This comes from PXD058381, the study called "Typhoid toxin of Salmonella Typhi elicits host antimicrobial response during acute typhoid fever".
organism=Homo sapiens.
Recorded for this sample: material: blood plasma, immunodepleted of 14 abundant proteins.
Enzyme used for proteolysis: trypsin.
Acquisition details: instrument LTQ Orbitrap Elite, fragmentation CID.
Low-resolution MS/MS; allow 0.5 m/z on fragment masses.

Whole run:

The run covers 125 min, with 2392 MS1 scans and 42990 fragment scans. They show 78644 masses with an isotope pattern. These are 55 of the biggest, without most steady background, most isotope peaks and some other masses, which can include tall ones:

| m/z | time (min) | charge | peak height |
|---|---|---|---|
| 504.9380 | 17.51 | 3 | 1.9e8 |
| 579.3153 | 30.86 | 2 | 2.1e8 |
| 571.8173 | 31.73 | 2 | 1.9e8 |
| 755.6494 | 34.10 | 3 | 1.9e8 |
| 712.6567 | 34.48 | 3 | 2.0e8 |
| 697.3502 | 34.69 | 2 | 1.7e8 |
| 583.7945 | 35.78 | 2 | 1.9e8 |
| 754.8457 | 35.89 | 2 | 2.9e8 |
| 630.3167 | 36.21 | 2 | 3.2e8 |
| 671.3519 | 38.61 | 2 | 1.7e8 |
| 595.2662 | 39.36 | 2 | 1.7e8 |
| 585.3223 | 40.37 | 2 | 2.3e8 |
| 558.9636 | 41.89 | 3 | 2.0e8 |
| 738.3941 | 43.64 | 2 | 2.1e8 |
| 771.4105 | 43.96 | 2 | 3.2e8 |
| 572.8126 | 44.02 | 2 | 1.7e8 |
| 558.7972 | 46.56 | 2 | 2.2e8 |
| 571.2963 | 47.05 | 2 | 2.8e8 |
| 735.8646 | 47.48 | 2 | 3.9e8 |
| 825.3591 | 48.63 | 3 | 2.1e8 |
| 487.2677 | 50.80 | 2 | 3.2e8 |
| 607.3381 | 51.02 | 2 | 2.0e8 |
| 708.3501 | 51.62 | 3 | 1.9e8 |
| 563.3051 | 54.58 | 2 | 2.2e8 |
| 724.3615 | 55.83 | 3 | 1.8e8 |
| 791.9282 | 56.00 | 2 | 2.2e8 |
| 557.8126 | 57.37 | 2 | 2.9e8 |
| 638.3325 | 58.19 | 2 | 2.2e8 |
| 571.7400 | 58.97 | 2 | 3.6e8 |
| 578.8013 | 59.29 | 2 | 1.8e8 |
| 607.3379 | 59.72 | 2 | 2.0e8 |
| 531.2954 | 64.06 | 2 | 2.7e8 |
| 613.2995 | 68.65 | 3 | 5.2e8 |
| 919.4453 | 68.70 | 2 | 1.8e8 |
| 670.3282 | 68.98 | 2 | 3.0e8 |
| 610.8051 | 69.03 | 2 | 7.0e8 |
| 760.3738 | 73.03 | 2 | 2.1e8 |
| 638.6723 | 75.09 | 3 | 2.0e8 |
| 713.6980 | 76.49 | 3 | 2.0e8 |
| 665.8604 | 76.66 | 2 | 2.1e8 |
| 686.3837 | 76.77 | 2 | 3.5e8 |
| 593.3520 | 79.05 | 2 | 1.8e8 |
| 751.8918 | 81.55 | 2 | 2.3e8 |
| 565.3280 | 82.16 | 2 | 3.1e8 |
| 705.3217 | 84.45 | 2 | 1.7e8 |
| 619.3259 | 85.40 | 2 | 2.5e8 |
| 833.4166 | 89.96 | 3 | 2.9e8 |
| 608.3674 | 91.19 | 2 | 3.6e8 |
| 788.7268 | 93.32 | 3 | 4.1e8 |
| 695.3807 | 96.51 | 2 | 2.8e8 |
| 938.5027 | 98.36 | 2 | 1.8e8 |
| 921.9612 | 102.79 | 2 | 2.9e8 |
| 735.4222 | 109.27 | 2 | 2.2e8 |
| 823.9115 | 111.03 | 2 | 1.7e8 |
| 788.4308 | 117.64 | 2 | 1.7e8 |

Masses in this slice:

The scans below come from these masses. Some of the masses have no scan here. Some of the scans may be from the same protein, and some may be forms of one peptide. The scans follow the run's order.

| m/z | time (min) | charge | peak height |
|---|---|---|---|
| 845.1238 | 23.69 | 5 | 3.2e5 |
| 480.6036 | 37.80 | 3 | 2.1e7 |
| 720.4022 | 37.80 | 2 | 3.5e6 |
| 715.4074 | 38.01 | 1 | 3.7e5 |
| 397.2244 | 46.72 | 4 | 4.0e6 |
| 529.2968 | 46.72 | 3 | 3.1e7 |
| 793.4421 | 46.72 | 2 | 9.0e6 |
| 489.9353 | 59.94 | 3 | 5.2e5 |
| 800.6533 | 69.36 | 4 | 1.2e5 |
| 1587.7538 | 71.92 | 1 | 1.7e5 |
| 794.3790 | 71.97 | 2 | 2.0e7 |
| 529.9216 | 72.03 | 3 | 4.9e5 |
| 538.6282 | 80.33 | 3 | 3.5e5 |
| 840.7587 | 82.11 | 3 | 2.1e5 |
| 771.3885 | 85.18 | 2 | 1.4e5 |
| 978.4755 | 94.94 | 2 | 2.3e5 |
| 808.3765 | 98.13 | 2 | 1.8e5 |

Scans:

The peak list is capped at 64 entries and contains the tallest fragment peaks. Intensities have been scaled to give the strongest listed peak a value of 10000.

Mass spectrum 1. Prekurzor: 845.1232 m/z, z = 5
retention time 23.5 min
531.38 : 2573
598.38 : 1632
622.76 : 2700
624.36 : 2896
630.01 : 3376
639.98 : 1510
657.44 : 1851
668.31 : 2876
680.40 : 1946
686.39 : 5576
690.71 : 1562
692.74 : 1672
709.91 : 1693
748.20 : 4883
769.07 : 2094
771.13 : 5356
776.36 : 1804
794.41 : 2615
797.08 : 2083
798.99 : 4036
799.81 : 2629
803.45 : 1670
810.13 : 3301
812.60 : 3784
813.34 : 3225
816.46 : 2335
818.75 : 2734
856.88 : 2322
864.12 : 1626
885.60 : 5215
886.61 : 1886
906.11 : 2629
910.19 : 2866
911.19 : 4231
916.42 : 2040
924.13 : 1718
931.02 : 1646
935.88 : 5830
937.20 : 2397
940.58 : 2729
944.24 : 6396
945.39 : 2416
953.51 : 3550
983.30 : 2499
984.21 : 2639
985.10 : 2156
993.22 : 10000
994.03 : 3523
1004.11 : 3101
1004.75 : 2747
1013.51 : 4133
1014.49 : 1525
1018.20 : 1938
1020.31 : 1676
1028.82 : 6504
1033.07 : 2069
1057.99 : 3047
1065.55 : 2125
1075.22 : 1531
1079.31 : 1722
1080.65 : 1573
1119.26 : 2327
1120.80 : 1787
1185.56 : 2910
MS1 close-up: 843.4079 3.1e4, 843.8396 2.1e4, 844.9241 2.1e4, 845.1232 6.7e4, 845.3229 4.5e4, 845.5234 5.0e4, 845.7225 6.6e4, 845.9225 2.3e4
ID: TLDHDRC(+57.02)DQHTDC(+57.02)YSC(+57.02)TANTNDC(+57.02)HWC(+57.02)NDHC(+57.02)VPR at M+1
Assignment confidence: long shot
Also possible: TLDHDRC(+57.02)DQHTDC(+57.02)YSC(+57.02)TAN(+0.98)TNDC(+57.02)HWC(+57.02)NDHC(+57.02)VPR - long shot; TLDHDRC(+57.02)DQHTDC(+57.02)YSC(+57.02)TANTNDC(+57.02)HWC(+57.02)N(+0.98)DHC(+57.02)VPR - long shot; TLDHDRC(+57.02)DQ(+0.98)HTDC(+57.02)YSC(+57.02)TANTNDC(+57.02)HWC(+57.02)NDHC(+57.02)VPR - long shot
Protein: Attractin (ATRN, O75882), if the peptide is right
Annotation (first sequence): y4 at 531.38; y5 at 668.31; y13^2+ at 885.60; y14^2+ at 935.88; y16^2+ at 1028.82; y17^2+ at 1079.31; b8 at 1013.51; b10^2+ at 639.98; b16^2+ at 1033.07; b18^2+ at 1119.26; b8 M+1 at 1014.49

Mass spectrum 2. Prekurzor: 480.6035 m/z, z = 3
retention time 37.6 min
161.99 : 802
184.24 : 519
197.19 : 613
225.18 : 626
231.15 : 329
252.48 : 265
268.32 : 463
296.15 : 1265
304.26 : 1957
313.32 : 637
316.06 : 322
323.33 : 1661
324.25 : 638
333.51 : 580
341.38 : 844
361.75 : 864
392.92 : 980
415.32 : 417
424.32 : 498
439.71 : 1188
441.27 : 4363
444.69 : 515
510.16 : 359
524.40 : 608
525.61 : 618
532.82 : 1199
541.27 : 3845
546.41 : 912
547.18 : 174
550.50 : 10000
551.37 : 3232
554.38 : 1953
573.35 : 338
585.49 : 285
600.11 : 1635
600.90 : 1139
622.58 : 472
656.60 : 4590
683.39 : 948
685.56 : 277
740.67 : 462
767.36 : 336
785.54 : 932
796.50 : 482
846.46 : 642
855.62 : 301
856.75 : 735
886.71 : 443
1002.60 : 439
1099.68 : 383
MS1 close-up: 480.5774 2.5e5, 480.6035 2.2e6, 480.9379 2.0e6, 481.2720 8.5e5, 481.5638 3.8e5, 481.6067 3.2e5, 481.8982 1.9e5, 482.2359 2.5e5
ID: KLVPFATELHER
Assignment confidence: near certain
Protein: Apolipoprotein A-IV (APOA4, P06727)
Annotation: y2 at 304.26; y3 at 441.27; y4 at 554.38; y5 at 683.39; y6^2+ at 392.92; y7 at 855.62; y8 at 1002.60; y9 at 1099.68; y9^2+ at 550.50; y10^2+ at 600.11; y11^2+ at 656.60; b3 at 341.38; b5 at 585.49; b8 at 886.71; y3-NH3 at 424.32; y9-H2O^2+ at 541.27; b2-NH3 at 225.18; b3-H2O at 323.33; a3 at 313.32

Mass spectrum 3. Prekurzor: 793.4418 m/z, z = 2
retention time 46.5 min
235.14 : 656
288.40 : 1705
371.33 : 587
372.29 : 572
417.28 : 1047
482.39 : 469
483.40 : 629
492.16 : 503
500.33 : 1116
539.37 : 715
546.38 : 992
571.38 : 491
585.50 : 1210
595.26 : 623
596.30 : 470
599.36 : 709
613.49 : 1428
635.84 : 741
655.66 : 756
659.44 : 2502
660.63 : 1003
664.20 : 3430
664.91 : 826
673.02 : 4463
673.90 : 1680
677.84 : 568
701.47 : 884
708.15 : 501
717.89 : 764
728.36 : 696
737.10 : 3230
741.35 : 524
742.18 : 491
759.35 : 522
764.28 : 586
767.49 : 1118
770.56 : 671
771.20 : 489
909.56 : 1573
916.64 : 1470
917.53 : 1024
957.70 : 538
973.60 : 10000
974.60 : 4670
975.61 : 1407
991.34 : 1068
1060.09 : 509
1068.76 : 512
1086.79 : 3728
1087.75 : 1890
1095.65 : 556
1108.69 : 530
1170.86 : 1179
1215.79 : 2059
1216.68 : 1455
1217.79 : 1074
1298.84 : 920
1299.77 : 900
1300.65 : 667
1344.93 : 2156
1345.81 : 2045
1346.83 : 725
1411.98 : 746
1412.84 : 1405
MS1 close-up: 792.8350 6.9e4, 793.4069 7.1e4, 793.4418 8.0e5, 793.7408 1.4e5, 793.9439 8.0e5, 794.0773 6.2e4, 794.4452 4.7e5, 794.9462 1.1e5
ID: LKEEIGKELEELR
Assignment confidence: near certain
Protein: Apolipoprotein A-IV (APOA4, P06727)
Annotation: y2 at 288.40; y3 at 417.28; y4 at 546.38; y5 at 659.44; y7 at 916.64; y8 at 973.60; y9 at 1086.79; y10 at 1215.79; y11 at 1344.93; y11^2+ at 673.02; y12^2+ at 737.10; b3 at 371.33; b4 at 500.33; b5 at 613.49; b11 at 1298.84; b12 at 1411.98; y9-H2O at 1068.76; y11-H2O^2+ at 664.20; b4-H2O at 482.39; b4-NH3 at 483.40; b8-H2O at 909.56; a5 at 585.50; y5 M+1 at 660.63; y7 M+1 at 917.53; y8 M+1 at 974.60; y9 M+1 at 1087.75; y10 M+1 at 1216.68; b11 M+1 at 1299.77; y11 M+1 at 1345.81

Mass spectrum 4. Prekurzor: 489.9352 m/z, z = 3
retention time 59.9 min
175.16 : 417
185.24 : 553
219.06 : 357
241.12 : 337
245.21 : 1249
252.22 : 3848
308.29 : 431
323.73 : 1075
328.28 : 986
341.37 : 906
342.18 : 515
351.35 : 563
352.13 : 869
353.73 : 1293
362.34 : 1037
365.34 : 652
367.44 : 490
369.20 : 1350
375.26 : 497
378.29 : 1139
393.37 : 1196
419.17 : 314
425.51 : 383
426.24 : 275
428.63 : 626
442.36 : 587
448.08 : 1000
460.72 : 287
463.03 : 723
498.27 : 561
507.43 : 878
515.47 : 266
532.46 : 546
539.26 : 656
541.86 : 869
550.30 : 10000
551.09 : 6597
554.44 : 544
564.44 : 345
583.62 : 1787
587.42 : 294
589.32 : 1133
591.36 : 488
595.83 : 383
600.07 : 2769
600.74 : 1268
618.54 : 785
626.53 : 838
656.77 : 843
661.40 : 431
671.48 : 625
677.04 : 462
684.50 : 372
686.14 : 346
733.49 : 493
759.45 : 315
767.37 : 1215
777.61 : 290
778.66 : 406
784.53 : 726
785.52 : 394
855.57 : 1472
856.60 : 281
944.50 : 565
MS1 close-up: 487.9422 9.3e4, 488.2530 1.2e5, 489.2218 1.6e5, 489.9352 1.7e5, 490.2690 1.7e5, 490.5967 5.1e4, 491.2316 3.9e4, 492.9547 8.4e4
Compared with scan 2, the neutral mass is about 28.00 Da heavier. Shared peaks include scan 2's y4, y7, y9^2+, y10^2+ and y11^2+. Moved by the same mass: scan 2's b3 to 369.20.
ID: (+27.99)-KLVPFATELHER
Assignment confidence: toss-up
Also possible: K(+27.99)LVPFATELHER - long shot
Protein: Apolipoprotein A-IV (APOA4, P06727)
Annotation (first sequence): y1 at 175.16; y4 at 554.44; y6 at 784.53; y7 at 855.57; y9^2+ at 550.30; y10^2+ at 600.07; y11^2+ at 656.77; b3 at 369.20; b6 at 684.50; b7^2+ at 393.37; b2-H2O at 252.22; b3-NH3 at 352.13; a3 at 341.37; y6-NH3 or b7-H2O at 767.37; y7 M+1 at 856.60

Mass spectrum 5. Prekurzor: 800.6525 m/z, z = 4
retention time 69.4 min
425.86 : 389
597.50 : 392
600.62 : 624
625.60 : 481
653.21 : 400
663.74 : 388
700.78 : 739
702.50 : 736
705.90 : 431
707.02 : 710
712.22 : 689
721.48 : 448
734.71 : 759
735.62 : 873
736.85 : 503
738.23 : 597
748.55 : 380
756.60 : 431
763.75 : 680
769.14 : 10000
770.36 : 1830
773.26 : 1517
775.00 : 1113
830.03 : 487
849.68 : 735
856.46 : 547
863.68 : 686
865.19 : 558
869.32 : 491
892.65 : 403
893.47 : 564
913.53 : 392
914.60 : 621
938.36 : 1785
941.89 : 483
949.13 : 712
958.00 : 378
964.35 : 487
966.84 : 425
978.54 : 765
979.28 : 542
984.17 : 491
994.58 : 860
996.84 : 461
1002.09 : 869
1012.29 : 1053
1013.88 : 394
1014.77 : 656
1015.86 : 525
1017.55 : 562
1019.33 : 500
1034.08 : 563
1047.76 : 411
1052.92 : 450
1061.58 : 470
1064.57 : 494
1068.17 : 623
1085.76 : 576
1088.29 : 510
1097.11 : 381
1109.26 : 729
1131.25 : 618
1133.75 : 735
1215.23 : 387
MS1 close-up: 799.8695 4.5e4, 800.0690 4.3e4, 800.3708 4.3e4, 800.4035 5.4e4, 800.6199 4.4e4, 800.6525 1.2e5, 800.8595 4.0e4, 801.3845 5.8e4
ID: unidentified

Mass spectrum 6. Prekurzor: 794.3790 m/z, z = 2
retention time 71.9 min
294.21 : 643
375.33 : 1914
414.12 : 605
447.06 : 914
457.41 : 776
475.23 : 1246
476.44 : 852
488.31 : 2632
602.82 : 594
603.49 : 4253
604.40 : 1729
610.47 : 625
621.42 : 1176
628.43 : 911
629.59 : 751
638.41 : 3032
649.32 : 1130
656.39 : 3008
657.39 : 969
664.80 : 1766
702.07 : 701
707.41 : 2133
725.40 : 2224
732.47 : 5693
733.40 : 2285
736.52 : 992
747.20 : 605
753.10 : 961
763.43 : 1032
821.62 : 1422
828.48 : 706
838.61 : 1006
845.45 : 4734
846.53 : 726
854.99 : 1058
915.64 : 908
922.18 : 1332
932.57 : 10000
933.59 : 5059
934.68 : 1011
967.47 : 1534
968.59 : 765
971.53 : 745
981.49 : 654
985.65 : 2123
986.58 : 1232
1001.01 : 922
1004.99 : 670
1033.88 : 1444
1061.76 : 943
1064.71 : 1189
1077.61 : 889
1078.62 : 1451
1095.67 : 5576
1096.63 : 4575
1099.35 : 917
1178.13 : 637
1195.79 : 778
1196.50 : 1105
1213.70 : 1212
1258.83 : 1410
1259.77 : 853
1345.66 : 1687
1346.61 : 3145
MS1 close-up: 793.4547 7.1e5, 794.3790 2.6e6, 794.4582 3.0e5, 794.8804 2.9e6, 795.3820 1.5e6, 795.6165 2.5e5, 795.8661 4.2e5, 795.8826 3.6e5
ID: ELSYYSLEDLNNK
Assignment confidence: near certain
Protein: Complement C5 (C5, P01031)
Annotation: y3 at 375.33; y4 at 488.31; y5 at 603.49; y6 at 732.47; y7 at 845.45; y8 at 932.57; y9 at 1095.67; y10 at 1258.83; y11 at 1345.66; b5 at 656.39; b8 at 985.65; b10 at 1213.70; y8-NH3 at 915.64; y9-H2O at 1077.61; y9-NH3 at 1078.62; b4-H2O at 475.23; b5-H2O at 638.41; b6-H2O at 725.40; b7-H2O at 838.61; b8-H2O at 967.47; b10-H2O at 1195.79; a5 at 628.43; y5 M+1 at 604.40; b5 M+1 at 657.39; y6 M+1 at 733.40; y7 M+1 at 846.53; y8 M+1 at 933.59; b8-H2O M+1 at 968.59; b8 M+1 at 986.58; y9 M+1 at 1096.63; y10 M+1 at 1259.77

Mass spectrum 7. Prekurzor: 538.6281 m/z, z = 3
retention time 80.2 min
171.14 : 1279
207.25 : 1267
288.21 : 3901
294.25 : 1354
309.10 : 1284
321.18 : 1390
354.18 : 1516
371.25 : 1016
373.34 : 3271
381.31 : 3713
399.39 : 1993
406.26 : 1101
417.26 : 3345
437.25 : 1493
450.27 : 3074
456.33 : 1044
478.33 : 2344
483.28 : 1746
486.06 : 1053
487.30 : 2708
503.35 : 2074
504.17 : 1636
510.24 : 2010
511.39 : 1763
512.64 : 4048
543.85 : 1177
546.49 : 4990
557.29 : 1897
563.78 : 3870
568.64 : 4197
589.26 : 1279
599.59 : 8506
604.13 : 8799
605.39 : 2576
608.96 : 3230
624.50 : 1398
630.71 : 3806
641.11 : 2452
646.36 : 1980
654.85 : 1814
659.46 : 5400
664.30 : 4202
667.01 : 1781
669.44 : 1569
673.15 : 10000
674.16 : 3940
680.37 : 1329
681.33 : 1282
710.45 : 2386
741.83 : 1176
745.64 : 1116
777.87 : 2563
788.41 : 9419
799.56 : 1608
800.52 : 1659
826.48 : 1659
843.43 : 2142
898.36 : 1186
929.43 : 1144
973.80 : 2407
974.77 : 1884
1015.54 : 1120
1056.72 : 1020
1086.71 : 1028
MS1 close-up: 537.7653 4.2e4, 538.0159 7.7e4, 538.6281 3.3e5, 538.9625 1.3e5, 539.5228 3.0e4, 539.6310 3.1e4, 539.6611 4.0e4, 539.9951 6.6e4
Relative to scan 3, this peptide measures about 27.99 Da heavier. Recurring here: that scan's y2, y3, y4, y5, y9 and y11^2+.
ID: (+27.99)-LKEEIGKELEELR
Assignment confidence: likely
Also possible: LK(+27.99)EEIGKELEELR - long shot
Protein: Apolipoprotein A-IV (APOA4, P06727)
Annotation (first sequence): y2 at 288.21; y3 at 417.26; y4 at 546.49; y5 at 659.46; y6 at 788.41; y8^2+ at 487.30; y9 at 1086.71; y9^2+ at 543.85; y11^2+ at 673.15; b7 at 826.48; b10^2+ at 599.59; b11^2+ at 664.30; b3-H2O at 381.31; b4-H2O at 510.24; b6-H2O at 680.37; b11-H2O^2+ at 654.85; a3 at 371.25; b3 or y3-H2O at 399.39; b8^2+ or y8-H2O^2+ at 478.33

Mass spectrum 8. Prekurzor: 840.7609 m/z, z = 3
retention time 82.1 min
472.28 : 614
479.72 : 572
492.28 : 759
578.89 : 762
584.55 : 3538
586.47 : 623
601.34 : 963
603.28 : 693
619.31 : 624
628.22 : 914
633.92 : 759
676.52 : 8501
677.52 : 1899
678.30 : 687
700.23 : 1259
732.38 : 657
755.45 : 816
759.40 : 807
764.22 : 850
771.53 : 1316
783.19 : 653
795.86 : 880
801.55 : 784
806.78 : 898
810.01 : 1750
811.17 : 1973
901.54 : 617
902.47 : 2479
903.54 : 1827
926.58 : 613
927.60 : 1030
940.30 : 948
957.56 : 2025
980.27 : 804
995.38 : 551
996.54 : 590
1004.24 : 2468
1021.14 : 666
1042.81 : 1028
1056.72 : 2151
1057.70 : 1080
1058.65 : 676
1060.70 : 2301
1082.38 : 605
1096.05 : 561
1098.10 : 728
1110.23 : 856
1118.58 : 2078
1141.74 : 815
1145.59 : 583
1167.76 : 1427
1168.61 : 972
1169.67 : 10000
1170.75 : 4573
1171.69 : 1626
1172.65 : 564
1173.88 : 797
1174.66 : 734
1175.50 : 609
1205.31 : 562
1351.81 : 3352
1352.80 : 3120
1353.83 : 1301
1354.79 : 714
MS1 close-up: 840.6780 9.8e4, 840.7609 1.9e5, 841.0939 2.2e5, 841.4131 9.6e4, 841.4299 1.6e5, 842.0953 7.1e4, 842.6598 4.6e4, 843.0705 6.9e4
ID: GSVHQN(+0.98)FADFTFATGKIIGHMLK
Assignment confidence: long shot
Also possible: GSVHQ(+0.98)NFADFTFATGKIIGHMLK - long shot
Protein: Platelet-activating factor acetylhydrolase (PLA2G7, Q13093), if the peptide is right
Annotation (first sequence): b7 at 771.53; b9 at 957.56; y13-H2O^2+ at 700.23; b5-NH3 at 492.28; b20-H2O^2+ at 1056.72

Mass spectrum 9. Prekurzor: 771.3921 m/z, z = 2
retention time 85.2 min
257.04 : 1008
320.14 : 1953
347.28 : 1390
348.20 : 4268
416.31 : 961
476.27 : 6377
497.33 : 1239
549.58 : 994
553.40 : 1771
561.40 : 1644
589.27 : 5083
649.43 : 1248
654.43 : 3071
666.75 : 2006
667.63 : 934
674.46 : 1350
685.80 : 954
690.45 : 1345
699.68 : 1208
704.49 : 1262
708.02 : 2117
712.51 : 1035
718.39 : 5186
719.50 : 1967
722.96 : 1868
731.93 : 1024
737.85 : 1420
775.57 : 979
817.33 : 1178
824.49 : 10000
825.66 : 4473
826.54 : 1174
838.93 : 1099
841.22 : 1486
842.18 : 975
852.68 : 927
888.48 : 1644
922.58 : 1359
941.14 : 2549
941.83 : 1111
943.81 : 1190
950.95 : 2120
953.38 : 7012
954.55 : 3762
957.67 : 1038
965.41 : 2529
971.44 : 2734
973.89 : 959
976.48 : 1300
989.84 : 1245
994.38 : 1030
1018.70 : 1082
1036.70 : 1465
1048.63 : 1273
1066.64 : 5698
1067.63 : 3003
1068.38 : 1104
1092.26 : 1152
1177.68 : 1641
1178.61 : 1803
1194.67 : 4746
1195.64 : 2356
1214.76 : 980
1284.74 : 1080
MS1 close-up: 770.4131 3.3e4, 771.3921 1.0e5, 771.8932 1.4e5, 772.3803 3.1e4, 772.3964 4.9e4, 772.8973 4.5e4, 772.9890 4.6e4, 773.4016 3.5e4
ID: not identified

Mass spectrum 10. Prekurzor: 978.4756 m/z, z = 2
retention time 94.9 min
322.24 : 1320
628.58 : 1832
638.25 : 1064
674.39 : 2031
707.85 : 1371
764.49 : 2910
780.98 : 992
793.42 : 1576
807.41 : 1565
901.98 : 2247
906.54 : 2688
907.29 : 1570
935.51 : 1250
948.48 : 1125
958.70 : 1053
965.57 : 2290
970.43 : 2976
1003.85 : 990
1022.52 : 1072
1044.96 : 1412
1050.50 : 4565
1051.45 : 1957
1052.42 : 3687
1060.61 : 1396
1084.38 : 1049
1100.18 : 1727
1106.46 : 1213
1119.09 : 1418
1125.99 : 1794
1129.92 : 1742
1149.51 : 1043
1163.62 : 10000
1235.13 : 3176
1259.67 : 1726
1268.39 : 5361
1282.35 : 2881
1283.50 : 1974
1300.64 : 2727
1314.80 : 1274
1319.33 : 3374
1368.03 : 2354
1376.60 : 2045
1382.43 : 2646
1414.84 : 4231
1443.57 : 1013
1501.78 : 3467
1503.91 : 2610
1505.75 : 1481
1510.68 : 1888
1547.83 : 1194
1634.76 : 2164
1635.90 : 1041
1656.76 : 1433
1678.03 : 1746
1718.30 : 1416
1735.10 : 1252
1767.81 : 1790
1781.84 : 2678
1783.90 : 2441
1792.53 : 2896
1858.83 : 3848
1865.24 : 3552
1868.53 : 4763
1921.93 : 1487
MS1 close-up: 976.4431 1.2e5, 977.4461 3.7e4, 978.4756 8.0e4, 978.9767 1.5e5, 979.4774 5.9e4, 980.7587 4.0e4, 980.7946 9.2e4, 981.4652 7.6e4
ID: (+27.99)-SLAELGGHLDQQVEEFR
Assignment confidence: likely
Also possible: S(+27.99)LAELGGHLDQQVEEFR - long shot
Protein: Apolipoprotein A-IV (APOA4, P06727)
Annotation (first sequence): y2 at 322.24; y6 at 807.41; y7 at 935.51; y8 at 1050.50; y9 at 1163.62; y10 at 1300.64; y12 at 1414.84; y12^2+ at 707.85; y13^2+ at 764.49; y14 at 1656.76; b8 at 793.42; b9 at 906.54; b11 at 1149.51; b13 at 1376.60; b14 at 1505.75; b15 at 1634.76; b16 at 1781.84; b7-H2O at 638.25; b12-H2O at 1259.67; y8 M+1 at 1051.45; b15 M+1 at 1635.90

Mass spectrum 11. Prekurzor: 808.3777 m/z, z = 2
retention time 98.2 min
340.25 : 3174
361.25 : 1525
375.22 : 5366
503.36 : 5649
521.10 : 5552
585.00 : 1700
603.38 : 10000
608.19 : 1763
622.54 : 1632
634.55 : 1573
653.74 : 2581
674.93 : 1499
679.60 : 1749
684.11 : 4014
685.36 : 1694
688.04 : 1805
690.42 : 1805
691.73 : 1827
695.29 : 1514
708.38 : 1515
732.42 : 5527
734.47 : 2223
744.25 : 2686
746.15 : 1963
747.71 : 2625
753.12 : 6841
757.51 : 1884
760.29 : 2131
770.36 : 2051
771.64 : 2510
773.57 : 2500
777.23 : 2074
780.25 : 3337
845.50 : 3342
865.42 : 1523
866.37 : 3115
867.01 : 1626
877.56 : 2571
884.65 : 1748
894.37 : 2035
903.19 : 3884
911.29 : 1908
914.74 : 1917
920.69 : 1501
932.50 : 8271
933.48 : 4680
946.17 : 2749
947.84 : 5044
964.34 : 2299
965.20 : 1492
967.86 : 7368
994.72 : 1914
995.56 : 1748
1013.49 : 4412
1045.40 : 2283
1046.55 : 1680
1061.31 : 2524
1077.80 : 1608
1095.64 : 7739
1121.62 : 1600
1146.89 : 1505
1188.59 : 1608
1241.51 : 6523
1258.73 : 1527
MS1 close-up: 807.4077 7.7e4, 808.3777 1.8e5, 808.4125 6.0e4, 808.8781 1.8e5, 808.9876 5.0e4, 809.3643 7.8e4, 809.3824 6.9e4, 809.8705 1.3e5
Compared with scan 6, the neutral mass is about 28.00 Da heavier. The peaks in common include scan 6's y3, y5, y6, y7, y8, y9 and y10. Shifted by that mass: that scan's b8 to 1013.49, b10 to 1241.51.
ID: (+27.99)-ELSYYSLEDLNNK
Assignment confidence: very likely
Protein: Complement C5 (C5, P01031)
Annotation: y3 at 375.22; y5 at 603.38; y6 at 732.42; y7 at 845.50; y8 at 932.50; y9 at 1095.64; y10 at 1258.73; b8 at 1013.49; b10 at 1241.51; b3-H2O at 340.25; y8 M+1 at 933.48

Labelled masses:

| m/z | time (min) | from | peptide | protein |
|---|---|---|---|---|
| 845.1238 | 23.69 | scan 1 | TLDHDRC(+57.02)DQHTDC(+57.02)YSC(+57.02)TANTNDC(+57.02)HWC(+57.02)NDHC(+57.02)VPR at M+1 (only a guess) | ATRN, if the peptide is right |
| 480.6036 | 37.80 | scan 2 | KLVPFATELHER | APOA4 |
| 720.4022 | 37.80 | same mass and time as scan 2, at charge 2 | KLVPFATELHER | APOA4 |
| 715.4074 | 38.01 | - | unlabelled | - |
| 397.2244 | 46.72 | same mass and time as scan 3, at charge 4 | LKEEIGKELEELR | APOA4 |
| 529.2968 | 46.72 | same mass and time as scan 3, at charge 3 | LKEEIGKELEELR | APOA4 |
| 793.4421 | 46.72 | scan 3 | LKEEIGKELEELR | APOA4 |
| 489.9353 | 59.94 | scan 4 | (+27.99)-KLVPFATELHER (site uncertain) | APOA4 |
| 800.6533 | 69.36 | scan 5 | unlabelled | - |
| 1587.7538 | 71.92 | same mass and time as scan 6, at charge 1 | ELSYYSLEDLNNK | C5 |
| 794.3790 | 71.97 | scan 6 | ELSYYSLEDLNNK | C5 |
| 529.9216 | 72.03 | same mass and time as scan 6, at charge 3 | ELSYYSLEDLNNK | C5 |
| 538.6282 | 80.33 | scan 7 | (+27.99)-LKEEIGKELEELR (site uncertain) | APOA4 |
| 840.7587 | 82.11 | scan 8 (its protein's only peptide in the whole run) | GSVHQN(+0.98)FADFTFATGKIIGHMLK (only a guess) | PLA2G7, if the peptide is right (rests on one peptide) |
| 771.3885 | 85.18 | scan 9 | unlabelled | - |
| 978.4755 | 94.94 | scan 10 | (+27.99)-SLAELGGHLDQQVEEFR (site uncertain) | APOA4 |
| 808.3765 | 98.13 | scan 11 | (+27.99)-ELSYYSLEDLNNK | C5 |

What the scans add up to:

- Scans 2, 3, 4, 7 and 10: 3 peptides of Apolipoprotein A-IV (APOA4, P06727). These scans cover residues 79-90, 98-110 and 288-304 of its 396 residues.